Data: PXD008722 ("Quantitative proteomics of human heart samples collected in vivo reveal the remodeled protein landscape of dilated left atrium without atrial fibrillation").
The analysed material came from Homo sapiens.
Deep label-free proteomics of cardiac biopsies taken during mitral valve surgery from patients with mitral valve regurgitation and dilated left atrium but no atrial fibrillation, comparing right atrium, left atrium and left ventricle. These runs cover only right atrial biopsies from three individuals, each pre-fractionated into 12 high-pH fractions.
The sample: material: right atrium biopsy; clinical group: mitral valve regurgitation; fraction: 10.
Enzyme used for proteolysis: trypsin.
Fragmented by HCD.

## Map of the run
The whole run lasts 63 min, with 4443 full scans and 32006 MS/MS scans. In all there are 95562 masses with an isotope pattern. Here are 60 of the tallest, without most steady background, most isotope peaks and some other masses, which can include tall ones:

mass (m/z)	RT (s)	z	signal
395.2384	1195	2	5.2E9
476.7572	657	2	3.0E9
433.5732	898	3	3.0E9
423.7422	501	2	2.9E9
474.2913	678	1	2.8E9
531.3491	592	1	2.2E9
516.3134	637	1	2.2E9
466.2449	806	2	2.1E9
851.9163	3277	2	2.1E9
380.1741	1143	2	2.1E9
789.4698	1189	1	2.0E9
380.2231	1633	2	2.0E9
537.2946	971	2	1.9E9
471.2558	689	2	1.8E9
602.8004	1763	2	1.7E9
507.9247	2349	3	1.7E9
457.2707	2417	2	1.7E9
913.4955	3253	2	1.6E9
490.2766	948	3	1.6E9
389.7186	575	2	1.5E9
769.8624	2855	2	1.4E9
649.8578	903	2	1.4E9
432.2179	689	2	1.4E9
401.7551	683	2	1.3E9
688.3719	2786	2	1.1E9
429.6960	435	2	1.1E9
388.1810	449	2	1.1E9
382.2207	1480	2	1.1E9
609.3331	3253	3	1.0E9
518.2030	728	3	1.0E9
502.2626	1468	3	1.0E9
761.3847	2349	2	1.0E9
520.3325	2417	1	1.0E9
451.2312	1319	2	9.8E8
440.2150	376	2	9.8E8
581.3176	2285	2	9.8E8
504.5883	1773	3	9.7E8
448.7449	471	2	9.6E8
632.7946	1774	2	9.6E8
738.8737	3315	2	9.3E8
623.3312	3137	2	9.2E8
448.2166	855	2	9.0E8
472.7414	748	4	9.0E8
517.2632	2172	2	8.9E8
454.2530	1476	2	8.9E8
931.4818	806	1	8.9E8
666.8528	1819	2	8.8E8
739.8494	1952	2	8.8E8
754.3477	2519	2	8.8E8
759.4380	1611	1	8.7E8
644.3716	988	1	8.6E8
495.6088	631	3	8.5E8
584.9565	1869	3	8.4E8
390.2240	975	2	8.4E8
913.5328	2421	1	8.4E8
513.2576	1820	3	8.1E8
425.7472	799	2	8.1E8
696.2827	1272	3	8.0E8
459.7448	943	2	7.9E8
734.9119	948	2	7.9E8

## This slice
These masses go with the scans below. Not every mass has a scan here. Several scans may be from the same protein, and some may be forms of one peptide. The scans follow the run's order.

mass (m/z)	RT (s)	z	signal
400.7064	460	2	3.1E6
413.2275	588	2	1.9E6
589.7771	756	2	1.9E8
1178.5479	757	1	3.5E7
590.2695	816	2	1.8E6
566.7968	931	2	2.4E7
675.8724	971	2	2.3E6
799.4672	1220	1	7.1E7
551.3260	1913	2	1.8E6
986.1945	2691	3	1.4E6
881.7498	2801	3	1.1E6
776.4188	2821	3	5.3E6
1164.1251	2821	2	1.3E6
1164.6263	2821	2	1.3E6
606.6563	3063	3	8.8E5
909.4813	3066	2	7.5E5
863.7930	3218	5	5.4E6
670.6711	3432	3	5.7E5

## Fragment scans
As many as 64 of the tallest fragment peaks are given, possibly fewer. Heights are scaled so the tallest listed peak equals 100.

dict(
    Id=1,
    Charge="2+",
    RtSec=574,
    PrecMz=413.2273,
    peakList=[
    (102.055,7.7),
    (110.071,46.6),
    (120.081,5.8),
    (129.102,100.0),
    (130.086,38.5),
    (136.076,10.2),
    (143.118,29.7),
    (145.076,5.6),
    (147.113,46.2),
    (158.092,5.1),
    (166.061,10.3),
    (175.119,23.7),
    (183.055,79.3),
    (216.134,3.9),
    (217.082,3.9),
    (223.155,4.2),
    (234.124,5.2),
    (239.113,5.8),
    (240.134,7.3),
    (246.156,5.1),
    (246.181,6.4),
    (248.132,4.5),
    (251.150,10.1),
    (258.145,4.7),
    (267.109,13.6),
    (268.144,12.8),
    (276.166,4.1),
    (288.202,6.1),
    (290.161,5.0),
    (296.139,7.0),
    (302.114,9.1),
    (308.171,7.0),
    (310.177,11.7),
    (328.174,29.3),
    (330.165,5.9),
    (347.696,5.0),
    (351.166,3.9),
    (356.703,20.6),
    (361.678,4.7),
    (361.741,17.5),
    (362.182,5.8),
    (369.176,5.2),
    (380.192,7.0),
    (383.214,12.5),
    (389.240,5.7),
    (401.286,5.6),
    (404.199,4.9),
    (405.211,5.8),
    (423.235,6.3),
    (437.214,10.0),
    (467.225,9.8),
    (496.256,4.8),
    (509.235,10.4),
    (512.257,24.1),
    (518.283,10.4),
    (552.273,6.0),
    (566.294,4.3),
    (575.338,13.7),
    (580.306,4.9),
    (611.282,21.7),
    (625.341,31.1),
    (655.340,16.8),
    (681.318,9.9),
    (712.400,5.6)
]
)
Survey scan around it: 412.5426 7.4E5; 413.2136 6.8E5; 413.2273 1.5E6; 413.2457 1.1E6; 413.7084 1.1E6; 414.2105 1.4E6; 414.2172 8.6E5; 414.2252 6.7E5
Fragment assignments: 147.113: y1, 389.240: y3, 518.283: y4, 251.150: b2, 308.171: b3, 437.214: b4, 129.102: y1-H2O, 130.086: y1-NH3, 290.161: b3-H2O, 223.155: a2, 102.055: imm(E), 110.071: imm(H)
Ranking:
- HLGEEIK | 0.75
- none of these | 0.25
From: Coiled-coil domain-containing protein 149 (CCDC149, Q6ZUS6), if the peptide is right

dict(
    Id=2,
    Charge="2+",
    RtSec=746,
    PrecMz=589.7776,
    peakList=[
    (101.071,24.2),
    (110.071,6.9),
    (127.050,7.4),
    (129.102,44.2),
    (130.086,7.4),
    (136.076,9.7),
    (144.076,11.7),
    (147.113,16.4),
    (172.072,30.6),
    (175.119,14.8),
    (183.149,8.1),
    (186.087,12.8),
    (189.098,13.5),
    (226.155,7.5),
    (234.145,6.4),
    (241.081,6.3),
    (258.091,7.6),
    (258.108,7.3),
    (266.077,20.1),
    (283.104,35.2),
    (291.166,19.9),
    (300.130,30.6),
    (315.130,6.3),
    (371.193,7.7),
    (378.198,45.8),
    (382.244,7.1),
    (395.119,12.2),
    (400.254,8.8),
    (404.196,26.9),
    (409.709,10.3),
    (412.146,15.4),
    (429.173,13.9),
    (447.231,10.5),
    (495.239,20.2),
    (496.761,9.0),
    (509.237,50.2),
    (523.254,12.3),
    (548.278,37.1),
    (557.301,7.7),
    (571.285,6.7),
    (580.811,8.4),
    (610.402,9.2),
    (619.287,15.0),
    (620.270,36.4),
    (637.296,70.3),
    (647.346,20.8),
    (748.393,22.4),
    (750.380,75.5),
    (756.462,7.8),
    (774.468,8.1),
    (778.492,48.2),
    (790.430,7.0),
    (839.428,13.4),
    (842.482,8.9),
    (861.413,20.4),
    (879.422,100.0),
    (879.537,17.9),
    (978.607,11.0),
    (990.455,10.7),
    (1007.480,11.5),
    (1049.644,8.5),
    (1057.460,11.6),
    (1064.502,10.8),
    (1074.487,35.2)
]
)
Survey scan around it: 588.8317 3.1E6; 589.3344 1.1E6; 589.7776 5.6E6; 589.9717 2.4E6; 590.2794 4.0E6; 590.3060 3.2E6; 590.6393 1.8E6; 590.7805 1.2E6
Fragment assignments: 147.113: y1, 234.145: y2, 291.166: y3, 378.198: y4, 509.237: y5, 637.296: y6, 750.380: y7, 879.422: y8, 1007.480: y9, 1064.502: y10, 172.072: b2, 300.130: b3, 429.173: b4, 129.102: y1-H2O, 130.086: y1-NH3, 619.287: y6-H2O, 620.270: y6-NH3, 861.413: y8-H2O, 990.455: y9-NH3, 495.239: y9-H2O++, 283.104: b3-NH3, 412.146: b4-NH3, 144.076: a2, 186.087: int GQ, 258.108: int QE, 315.130: int GQE, 371.193: int QEI, 101.071: imm(Q)
Ranking:
- NGQEIQMSGSK | 0.99
From: Myosin-binding protein C, cardiac-type (MYBPC3, Q14896)
Looks chimeric with: AVREDKGTYTVTASNR, charge 3, m/z 589.97; its peaks: 175.119: y1, 447.231: y4, 548.278: y5, 571.285: b5, 647.346: y6, 748.393: y7

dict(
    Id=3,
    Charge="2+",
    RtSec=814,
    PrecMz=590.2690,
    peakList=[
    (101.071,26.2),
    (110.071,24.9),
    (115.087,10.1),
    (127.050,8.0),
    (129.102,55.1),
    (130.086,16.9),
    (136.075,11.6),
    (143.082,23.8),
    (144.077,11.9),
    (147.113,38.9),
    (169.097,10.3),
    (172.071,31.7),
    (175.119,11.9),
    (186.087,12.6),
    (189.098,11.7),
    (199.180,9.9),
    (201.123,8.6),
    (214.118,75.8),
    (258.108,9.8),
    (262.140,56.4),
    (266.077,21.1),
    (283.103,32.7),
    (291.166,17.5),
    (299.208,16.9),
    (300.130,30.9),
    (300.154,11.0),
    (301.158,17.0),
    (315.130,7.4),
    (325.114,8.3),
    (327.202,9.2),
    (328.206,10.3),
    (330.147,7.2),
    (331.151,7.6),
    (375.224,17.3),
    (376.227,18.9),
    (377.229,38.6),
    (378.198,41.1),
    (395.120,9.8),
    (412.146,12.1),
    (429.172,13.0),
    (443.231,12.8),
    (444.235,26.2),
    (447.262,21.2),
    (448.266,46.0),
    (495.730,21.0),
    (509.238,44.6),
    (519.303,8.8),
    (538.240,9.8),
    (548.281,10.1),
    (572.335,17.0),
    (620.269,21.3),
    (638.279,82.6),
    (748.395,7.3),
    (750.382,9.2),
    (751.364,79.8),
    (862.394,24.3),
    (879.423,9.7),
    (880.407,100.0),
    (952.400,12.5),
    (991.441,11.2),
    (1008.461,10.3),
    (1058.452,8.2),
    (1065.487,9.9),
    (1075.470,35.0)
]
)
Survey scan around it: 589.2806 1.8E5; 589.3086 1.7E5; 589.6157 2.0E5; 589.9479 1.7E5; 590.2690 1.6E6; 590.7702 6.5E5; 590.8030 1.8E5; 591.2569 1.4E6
Relative to scan 2, the neutral mass is about 0.98 Da heavier. The peaks in common include scan 2's b2, b3, b4, y1, y3, y4 and y5. Shifted by that mass: scan 2's y6 to 638.279, y7 to 751.364, y8 to 880.407, y9 to 1008.461, y10 to 1065.487.
Fragment assignments: 147.113: y1, 291.166: y3, 378.198: y4, 509.238: y5, 638.279: y6, 751.364: y7, 880.407: y8, 1008.461: y9, 1065.487: y10, 172.071: b2, 300.130: b3, 429.172: b4, 129.102: y1-H2O, 130.086: y1-NH3, 620.269: y6-H2O, 862.394: y8-H2O, 991.441: y9-NH3, 495.730: y9-H2O++, 283.103: b3-NH3, 412.146: b4-NH3, 144.077: a2, 186.087: int GQ, 258.108: int QE, 315.130: int GQE, 101.071: imm(Q)
Ranking:
- NGQEIQ[+0.9840]MSGSK | 0.99
From: Myosin-binding protein C, cardiac-type (MYBPC3, Q14896)

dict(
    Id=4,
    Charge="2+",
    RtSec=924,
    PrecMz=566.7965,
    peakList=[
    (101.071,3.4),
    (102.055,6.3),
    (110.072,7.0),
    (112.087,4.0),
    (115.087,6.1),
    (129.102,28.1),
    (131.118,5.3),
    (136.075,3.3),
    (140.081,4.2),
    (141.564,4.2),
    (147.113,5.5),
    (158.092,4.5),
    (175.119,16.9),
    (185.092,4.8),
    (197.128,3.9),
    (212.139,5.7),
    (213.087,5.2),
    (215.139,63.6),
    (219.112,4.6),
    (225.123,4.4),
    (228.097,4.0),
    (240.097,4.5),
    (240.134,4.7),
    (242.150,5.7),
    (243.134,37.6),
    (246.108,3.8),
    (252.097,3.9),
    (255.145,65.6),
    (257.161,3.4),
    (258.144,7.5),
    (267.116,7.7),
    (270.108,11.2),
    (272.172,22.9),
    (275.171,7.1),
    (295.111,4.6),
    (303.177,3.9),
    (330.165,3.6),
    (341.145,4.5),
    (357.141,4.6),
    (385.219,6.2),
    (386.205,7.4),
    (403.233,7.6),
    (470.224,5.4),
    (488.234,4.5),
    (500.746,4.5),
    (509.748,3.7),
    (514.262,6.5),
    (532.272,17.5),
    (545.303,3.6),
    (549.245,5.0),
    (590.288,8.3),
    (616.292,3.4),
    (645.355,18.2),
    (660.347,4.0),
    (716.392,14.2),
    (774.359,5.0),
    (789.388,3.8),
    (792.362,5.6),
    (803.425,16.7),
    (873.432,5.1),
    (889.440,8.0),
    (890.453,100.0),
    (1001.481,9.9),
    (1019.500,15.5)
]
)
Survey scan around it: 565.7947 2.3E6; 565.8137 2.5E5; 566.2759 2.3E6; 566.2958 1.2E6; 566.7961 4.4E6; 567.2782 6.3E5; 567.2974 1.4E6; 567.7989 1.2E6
Fragment assignments: 147.113: y1, 275.171: y2, 403.233: y3, 532.272: y4, 645.355: y5, 716.392: y6, 803.425: y7, 890.453: y8, 1019.500: y9, 243.134: b2, 330.165: b3, 488.234: b5, 129.102: y1-H2O, 257.161: y2-H2O, 258.144: y2-NH3, 385.219: y3-H2O, 386.205: y3-NH3, 514.262: y4-H2O, 873.432: y8-NH3, 1001.481: y9-H2O, 225.123: b2-H2O, 470.224: b5-H2O, 215.139: a2, 228.097: int SSA-H2O, 246.108: int SSA, 101.071: imm(Q), 102.055: imm(E)
Ranking:
- LESSALEQQK | 0.99
From: Unconventional myosin-XVIIIb (MYO18B, Q8IUG5)

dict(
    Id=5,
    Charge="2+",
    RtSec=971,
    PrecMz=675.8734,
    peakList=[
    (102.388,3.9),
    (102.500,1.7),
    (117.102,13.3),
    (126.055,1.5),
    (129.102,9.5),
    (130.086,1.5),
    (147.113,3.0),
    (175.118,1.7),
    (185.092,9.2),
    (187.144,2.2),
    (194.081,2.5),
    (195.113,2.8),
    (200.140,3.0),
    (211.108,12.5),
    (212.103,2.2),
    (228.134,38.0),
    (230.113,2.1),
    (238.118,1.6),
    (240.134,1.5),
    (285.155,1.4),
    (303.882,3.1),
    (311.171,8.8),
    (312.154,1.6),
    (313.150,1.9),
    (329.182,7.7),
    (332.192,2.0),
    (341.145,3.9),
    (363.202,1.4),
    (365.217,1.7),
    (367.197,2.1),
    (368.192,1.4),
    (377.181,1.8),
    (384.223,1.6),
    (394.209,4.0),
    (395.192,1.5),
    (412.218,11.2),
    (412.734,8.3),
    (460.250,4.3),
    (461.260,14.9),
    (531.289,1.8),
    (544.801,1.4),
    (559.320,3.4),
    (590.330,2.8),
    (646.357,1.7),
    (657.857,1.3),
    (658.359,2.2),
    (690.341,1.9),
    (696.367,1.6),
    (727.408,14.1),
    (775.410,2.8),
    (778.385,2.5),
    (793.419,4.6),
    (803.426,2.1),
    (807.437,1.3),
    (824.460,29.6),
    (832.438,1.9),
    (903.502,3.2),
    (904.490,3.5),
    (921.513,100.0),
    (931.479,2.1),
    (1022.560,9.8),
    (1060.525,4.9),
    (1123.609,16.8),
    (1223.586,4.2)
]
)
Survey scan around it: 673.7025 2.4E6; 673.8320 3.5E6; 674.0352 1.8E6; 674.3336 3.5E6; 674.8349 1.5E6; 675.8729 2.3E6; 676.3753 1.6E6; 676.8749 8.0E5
Fragment assignments: 147.113: y1, 332.192: y3, 460.250: y4, 559.320: y5, 727.408: y7, 824.460: y8, 412.734: y8++, 921.513: y9, 461.260: y9++, 1022.560: y10, 1123.609: y11, 228.134: b2, 329.182: b3, 129.102: y1-H2O, 130.086: y1-NH3, 807.437: y8-NH3, 904.490: y9-NH3, 211.108: b2-NH3, 311.171: b3-H2O, 312.154: b3-NH3, 412.218: b4-H2O, 200.140: a2, 195.113: int PP, 212.103: int QT-H2O, 230.113: int QT, 285.155: int VQG, 363.202: int PPPA, 365.217: int PPAV, 590.330: int PPPAVQ
Ranking:
- VQTTPPPAVQGQK | 0.99
From: AP2-associated protein kinase 1 (AAK1, Q2M2I8)

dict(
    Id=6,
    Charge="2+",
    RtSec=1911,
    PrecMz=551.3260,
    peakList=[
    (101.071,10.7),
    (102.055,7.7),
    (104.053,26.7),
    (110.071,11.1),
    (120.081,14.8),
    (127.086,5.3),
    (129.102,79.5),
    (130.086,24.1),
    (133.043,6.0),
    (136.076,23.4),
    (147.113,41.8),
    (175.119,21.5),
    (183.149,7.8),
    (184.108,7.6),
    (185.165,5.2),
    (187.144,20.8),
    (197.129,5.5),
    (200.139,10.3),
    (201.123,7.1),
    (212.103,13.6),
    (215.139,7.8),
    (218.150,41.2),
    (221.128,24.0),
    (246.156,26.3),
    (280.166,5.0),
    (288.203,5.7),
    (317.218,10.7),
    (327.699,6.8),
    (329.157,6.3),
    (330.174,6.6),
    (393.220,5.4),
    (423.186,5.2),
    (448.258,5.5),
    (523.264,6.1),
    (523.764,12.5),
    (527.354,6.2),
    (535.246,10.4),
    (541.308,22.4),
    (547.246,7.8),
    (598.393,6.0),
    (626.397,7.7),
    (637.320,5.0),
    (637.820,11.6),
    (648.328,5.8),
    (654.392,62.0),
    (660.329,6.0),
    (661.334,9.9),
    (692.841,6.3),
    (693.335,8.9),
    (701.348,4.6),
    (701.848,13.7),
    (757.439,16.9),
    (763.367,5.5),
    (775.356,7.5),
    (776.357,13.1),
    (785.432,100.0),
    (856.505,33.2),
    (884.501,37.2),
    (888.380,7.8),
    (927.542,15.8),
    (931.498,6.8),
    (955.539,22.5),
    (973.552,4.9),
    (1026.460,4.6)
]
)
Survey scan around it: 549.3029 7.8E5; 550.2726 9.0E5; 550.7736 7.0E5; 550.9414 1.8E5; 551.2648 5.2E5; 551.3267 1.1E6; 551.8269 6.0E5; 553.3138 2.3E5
Fragment assignments: 147.113: y1, 218.150: y2, 317.218: y3, 448.258: y4, 329.157: b3, 541.308: b5, 654.392: b6, 327.699: b6++, 785.432: b7, 393.220: b7++, 884.501: b8, 955.539: b9, 129.102: y1-H2O, 130.086: y1-NH3, 200.139: y2-H2O, 201.123: y2-NH3, 626.397: a6, 757.439: a7, 856.505: a8, 927.542: a9, 104.053: imm(M)
Ranking:
- RGDVLLMVAK | 0.99
From: Unconventional myosin-XVIIIb (MYO18B, Q8IUG5)

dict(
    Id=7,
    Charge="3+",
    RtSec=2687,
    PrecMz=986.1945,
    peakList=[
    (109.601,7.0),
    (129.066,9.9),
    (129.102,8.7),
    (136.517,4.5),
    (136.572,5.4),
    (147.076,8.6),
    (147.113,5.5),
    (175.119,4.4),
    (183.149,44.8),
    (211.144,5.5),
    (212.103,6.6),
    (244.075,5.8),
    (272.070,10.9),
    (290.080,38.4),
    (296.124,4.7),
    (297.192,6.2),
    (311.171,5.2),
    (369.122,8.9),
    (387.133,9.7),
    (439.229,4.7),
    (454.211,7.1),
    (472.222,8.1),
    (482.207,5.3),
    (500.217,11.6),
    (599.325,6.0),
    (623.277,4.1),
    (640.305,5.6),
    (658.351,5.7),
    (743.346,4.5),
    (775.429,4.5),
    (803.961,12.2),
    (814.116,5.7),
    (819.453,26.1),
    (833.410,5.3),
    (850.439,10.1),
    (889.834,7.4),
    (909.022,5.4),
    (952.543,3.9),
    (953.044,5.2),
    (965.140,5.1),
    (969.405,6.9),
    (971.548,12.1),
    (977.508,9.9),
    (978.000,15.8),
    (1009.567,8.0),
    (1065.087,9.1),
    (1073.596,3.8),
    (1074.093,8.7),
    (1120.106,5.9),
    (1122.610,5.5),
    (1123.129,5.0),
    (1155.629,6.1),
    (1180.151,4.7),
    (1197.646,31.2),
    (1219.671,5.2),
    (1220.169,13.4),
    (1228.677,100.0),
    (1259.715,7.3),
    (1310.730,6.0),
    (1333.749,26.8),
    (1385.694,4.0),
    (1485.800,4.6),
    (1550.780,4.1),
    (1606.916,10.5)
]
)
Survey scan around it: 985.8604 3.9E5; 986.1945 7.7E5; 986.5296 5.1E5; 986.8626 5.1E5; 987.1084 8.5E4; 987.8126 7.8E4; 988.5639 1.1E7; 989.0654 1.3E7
Fragment assignments: 147.113: y1, 775.429: y8, 971.548: y10, 1197.646: y12, 599.325: y12++, 1310.730: y13, 1606.916: y16, 803.961: y16++, 909.022: y18++, 952.543: y19++, 1009.567: y20++, 1073.596: y21++, 1123.129: y22++, 1180.151: y23++, 1228.677: y24++, 1333.749: y26++, 290.080: b2, 387.133: b3, 500.217: b4, 129.102: y1-H2O, 1065.087: y21-NH3++, 1219.671: y24-H2O++, 1220.169: y24-NH3++, 272.070: b2-H2O, 369.122: b3-H2O, 482.207: b4-H2O, 472.222: a4, 183.149: int PI-CO, 211.144: int PI, 212.103: int PN, 297.192: int PAK, 311.171: int PNV, 439.229: int PNVQ, 640.305: int PNVQNS, 953.044: y19++ 13C, 1074.093: y21++ 13C
Ranking:
- EC[+57.0215]PIPNVQNSPIPAKLPEPVKASEAAAK isolated at M+1 | 0.99
From: AP2-associated protein kinase 1 (AAK1, Q2M2I8)

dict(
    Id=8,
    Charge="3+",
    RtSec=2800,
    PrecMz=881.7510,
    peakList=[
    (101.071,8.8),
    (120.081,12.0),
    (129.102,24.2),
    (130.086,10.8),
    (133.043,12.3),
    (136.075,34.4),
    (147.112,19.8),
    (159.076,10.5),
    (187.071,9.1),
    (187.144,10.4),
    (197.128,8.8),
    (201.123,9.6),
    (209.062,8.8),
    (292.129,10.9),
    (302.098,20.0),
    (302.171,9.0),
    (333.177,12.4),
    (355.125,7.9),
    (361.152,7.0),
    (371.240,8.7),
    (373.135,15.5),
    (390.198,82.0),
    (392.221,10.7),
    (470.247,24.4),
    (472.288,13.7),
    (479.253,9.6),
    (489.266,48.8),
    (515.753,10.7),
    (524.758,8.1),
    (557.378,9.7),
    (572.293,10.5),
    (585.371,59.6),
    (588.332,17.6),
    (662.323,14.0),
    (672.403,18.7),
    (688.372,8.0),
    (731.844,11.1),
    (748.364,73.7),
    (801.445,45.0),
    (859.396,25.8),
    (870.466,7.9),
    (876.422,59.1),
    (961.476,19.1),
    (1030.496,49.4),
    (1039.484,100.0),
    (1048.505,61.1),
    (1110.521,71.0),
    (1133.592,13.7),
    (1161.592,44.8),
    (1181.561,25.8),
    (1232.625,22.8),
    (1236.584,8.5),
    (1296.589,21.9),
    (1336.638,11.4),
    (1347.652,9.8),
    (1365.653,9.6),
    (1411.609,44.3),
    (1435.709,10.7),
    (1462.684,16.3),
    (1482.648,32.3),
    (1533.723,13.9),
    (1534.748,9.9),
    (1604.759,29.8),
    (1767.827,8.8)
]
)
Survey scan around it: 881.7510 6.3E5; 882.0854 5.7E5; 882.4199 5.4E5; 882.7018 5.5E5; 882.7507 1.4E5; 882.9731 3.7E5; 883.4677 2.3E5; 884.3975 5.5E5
Fragment assignments: 147.112: y1, 333.177: y3, 390.198: y4, 489.266: y5, 588.332: y6, 748.364: y7, 876.422: y8, 1039.484: y9, 1110.521: y10, 1181.561: y11, 1296.589: y12, 1411.609: y13, 1482.648: y14, 371.240: b3, 472.288: b4, 585.371: b5, 672.403: b6, 801.445: b7, 961.476: b8, 1048.505: b9, 524.758: b9++, 1161.592: b10, 1232.625: b11, 1347.652: b12, 1462.684: b13, 731.844: b13++, 1533.723: b14, 1604.759: b15, 1767.827: b16, 129.102: y1-H2O, 130.086: y1-NH3, 859.396: y8-NH3, 392.221: b7-H2O++, 1030.496: b9-H2O, 515.753: b9-H2O++, 572.293: b10-H2O++, 557.378: a5, 1133.592: a10, 159.076: int AD-CO, 187.071: int AD, 201.123: int IS, 292.129: int YQ, 302.098: int ADD, 302.171: int TIS, 361.152: int C[+57.0215]SL, 373.135: int ADDA, 101.071: imm(Q), 133.043: imm(C(cam)), 136.075: imm(Y)
Ranking:
- RTLTISQ[+0.9840]C[+57.0215]SLADDAAYQC[+57.0215]VVGGEK | 0.99
From: Myosin-binding protein C, cardiac-type (MYBPC3, Q14896)

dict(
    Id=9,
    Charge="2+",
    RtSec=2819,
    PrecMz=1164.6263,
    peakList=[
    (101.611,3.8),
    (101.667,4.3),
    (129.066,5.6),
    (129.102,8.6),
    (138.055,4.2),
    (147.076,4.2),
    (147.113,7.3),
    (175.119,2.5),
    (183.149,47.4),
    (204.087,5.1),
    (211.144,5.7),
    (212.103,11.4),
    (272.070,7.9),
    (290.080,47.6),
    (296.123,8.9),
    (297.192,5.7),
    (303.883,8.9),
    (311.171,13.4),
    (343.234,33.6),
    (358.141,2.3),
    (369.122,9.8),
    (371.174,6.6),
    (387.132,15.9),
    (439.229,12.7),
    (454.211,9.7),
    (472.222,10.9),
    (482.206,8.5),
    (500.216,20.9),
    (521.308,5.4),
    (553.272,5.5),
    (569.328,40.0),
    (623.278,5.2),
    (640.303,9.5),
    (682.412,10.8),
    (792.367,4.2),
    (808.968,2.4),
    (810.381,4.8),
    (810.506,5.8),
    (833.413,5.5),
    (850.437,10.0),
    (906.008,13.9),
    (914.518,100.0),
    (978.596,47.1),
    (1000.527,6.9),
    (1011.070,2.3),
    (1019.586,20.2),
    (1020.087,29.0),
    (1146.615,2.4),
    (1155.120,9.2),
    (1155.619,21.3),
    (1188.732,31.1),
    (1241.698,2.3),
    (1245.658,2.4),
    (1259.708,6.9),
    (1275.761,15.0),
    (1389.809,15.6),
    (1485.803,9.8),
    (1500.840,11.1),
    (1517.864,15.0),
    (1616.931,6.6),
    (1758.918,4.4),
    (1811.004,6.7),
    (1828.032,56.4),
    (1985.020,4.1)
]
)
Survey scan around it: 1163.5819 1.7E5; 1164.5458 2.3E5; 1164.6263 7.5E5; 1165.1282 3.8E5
Fragment assignments: 147.113: y1, 343.234: y3, 569.328: y5, 682.412: y6, 810.506: y7, 978.596: y9, 1188.732: y11, 1275.761: y12, 1389.809: y13, 1517.864: y14, 1616.931: y15, 808.968: y15++, 1828.032: y17, 914.518: y17++, 1019.586: y19++, 290.080: b2, 387.132: b3, 500.216: b4, 810.381: b7, 1758.918: b16, 1985.020: b18, 129.102: y1-H2O, 1500.840: y14-NH3, 1811.004: y17-NH3, 906.008: y17-NH3++, 1011.070: y19-NH3++, 272.070: b2-H2O, 369.122: b3-H2O, 482.206: b4-H2O, 792.367: b7-H2O, 472.222: a4, 1155.120: precursor-H2O++, 1155.619: precursor-NH3++, 183.149: int PI-CO, 211.144: int PI, 212.103: int PN, 297.192: int PAK, 311.171: int PNV, 371.174: int C[+57.0215]PI, 439.229: int PNVQ, 521.308: int PIPNV, 553.272: int PNVQN, 640.303: int PNVQNS, 1020.087: y19++ 13C
Ranking:
- EC[+57.0215]PIPNVQNSPIPAKLPEPVK isolated at M+1 | 0.99
From: AP2-associated protein kinase 1 (AAK1, Q2M2I8)

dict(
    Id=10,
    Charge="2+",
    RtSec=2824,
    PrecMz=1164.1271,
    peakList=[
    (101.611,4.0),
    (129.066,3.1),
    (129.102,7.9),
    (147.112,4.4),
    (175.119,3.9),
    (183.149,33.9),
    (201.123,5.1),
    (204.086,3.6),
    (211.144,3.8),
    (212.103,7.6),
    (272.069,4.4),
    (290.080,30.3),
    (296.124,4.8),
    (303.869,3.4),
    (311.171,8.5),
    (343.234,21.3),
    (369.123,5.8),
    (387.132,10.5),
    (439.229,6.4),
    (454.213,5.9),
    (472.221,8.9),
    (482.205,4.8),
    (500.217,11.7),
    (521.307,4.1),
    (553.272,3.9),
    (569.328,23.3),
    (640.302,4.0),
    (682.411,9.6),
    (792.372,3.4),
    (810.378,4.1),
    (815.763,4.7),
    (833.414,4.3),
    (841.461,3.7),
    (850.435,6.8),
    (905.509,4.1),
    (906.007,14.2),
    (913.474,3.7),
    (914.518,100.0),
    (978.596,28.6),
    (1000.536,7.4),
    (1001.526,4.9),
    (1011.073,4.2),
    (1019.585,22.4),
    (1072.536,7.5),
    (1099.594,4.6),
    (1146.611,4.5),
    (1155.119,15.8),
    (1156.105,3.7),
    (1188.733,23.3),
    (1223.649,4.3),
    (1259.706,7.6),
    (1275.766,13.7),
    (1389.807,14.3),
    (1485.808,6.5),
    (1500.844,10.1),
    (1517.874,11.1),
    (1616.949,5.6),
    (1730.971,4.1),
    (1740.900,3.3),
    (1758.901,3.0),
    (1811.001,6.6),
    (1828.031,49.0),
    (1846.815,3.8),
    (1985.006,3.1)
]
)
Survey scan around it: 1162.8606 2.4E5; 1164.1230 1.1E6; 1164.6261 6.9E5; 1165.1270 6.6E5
Fragment assignments: 147.112: y1, 343.234: y3, 569.328: y5, 682.411: y6, 978.596: y9, 1188.733: y11, 1275.766: y12, 1389.807: y13, 1517.874: y14, 1730.971: y16, 1828.031: y17, 914.518: y17++, 1019.585: y19++, 1099.594: y20++, 290.080: b2, 387.132: b3, 500.217: b4, 810.378: b7, 1985.006: b18, 129.102: y1-H2O, 1500.844: y14-NH3, 1811.001: y17-NH3, 905.509: y17-H2O++, 906.007: y17-NH3++, 1011.073: y19-NH3++, 272.069: b2-H2O, 369.123: b3-H2O, 482.205: b4-H2O, 792.372: b7-H2O, 1740.900: b16-H2O, 472.221: a4, 1155.119: precursor-H2O++, 183.149: int PI-CO, 211.144: int PI, 212.103: int PN, 311.171: int PNV, 439.229: int PNVQ, 521.307: int PIPNV, 553.272: int PNVQN, 640.302: int PNVQNS
Ranking:
- EC[+57.0215]PIPNVQNSPIPAKLPEPVK | 0.99
From: AP2-associated protein kinase 1 (AAK1, Q2M2I8)

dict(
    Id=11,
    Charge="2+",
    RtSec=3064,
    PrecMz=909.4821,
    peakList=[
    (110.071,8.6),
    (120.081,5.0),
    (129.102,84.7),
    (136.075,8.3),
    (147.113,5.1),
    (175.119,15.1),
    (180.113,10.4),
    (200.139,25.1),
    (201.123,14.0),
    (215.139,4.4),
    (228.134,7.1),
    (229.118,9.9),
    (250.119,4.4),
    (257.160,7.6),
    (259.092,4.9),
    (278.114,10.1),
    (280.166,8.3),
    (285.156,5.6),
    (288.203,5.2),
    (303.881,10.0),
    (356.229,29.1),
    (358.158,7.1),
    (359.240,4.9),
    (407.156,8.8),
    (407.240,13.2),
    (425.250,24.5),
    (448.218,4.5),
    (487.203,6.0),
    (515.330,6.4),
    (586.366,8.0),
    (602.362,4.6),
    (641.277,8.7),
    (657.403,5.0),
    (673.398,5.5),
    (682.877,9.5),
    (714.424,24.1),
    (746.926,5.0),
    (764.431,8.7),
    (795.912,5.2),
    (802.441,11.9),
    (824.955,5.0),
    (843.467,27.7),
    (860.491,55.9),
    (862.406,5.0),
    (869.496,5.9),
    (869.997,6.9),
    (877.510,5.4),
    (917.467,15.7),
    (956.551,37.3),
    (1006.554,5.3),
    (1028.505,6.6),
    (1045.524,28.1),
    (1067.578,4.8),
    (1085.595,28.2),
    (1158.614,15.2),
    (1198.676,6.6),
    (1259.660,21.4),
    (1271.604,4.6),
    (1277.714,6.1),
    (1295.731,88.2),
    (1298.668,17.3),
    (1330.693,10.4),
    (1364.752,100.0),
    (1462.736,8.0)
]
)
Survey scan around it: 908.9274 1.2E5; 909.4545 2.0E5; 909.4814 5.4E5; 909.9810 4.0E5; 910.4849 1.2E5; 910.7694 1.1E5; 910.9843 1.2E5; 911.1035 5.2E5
Fragment assignments: 175.119: y1, 288.203: y2, 515.330: y5, 586.366: y6, 657.403: y7, 714.424: y8, 843.467: y9, 956.551: y10, 1085.595: y11, 1198.676: y12, 1295.731: y13, 1462.736: y14, 795.912: y15++, 228.134: b3, 356.229: b4, 862.406: b8, 1067.578: y11-H2O, 1277.714: y13-H2O, 1364.752: y14-H3PO4, 682.877: y14-H3PO4++, 746.926: y15-H3PO4++, 425.250: b5-H3PO4, 764.431: b8-H3PO4, 877.510: b9-H3PO4, 1006.554: b10-H3PO4, 129.102: a2, 200.139: a3, 860.491: precursor-H3PO4++, 257.160: int GAK
Ranking:
- VGAKS[+79.9663]PLEIEGAAGGLLR | 0.99
From: Unconventional myosin-XVIIIb (MYO18B, Q8IUG5)

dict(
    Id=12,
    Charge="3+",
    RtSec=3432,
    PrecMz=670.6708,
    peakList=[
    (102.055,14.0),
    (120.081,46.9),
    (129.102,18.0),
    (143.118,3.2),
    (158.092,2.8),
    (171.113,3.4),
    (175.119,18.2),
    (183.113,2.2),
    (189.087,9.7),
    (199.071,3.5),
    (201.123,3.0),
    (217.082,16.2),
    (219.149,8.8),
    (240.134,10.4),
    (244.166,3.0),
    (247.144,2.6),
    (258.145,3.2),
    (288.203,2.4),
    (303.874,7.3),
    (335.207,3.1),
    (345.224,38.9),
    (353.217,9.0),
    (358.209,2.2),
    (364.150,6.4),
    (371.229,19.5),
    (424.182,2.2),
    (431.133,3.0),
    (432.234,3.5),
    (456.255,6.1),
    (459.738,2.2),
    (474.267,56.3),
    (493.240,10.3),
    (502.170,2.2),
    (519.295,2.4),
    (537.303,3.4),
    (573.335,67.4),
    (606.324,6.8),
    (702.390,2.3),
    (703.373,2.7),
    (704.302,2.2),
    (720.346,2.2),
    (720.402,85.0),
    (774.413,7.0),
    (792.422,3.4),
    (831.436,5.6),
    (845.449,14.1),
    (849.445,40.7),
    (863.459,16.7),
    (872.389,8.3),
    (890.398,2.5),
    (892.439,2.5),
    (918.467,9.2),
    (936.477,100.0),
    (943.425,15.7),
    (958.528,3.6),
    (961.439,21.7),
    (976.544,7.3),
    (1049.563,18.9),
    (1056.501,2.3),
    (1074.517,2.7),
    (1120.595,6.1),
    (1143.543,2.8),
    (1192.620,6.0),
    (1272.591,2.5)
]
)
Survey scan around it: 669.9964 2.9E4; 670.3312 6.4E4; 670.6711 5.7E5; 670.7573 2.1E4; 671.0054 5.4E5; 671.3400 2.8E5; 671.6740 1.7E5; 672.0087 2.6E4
Fragment assignments: 175.119: y1, 288.203: y2, 345.224: y3, 474.267: y4, 573.335: y5, 720.402: y6, 849.445: y7, 936.477: y8, 1049.563: y9, 1120.595: y10, 258.145: b2, 371.229: b3, 890.398: b8, 961.439: b9, 1074.517: b10, 158.092: y1-NH3, 456.255: y4-H2O, 702.390: y6-H2O, 703.373: y6-NH3, 831.436: y7-H2O, 918.467: y8-H2O, 459.738: y8-H2O++, 240.134: b2-H2O, 353.217: b3-H2O, 537.303: b5-H3PO4, 792.422: b8-H3PO4, 872.389: b8-H2O, 863.459: b9-H3PO4, 943.425: b9-H2O, 432.234: b9-H3PO4++, 976.544: b10-H3PO4, 1143.543: b11-H2O, 1192.620: b12-H3PO4, 1272.591: b12-H2O, 102.055: a1, 143.118: int GL-CO, 171.113: int GL, 183.113: int LS-H2O, 189.087: int SE-CO, 199.071: int SE-H2O, 201.123: int LS, 217.082: int SE, 219.149: int FV-CO, 247.144: int FV, 364.150: int SEF, 120.081: imm(F)
Ranking:
- EKLPS[+79.9663]PSAALSEFVEGLR | 0.90
From: Unconventional myosin-XVIIIb (MYO18B, Q8IUG5)

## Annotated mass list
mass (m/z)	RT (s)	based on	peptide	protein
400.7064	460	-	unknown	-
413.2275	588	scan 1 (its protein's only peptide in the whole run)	HLGEEIK (uncertain)	CCDC149, if the peptide is right (rests on one peptide)
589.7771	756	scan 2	NGQEIQMSGSK	MYBPC3
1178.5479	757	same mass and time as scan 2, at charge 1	NGQEIQMSGSK	MYBPC3
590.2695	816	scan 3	NGQEIQ[+0.9840]MSGSK	MYBPC3
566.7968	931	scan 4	LESSALEQQK	MYO18B
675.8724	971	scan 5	VQTTPPPAVQGQK	AAK1
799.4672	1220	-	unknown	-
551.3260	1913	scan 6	RGDVLLMVAK	MYO18B
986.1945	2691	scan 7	EC[+57.0215]PIPNVQNSPIPAKLPEPVKASEAAAK isolated at M+1	AAK1
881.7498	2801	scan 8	RTLTISQ[+0.9840]C[+57.0215]SLADDAAYQC[+57.0215]VVGGEK	MYBPC3
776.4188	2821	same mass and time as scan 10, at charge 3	EC[+57.0215]PIPNVQNSPIPAKLPEPVK	AAK1
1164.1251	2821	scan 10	EC[+57.0215]PIPNVQNSPIPAKLPEPVK	AAK1
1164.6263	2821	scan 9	EC[+57.0215]PIPNVQNSPIPAKLPEPVK isolated at M+1	AAK1
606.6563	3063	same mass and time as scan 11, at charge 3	VGAKS[+79.9663]PLEIEGAAGGLLR	MYO18B
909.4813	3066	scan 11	VGAKS[+79.9663]PLEIEGAAGGLLR	MYO18B
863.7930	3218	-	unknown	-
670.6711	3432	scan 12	EKLPS[+79.9663]PSAALSEFVEGLR	MYO18B

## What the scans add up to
- Scans 2, 3 and 8: 2 peptides of Myosin-binding protein C, cardiac-type (MYBPC3, Q14896). These scans cover residues 399-409 and 419-442 of its 1274 residues.
- Scans 4, 6, 11 and 12: 4 peptides of Unconventional myosin-XVIIIb (MYO18B, Q8IUG5). These scans cover residues 150-159, 1693-1702, 2241-2258 and 2305-2322 of its 2567 residues.
- Scans 5, 7, 9 and 10: 3 peptides of AP2-associated protein kinase 1 (AAK1, Q2M2I8). These scans cover residues 318-345 and 603-615 of its 961 residues.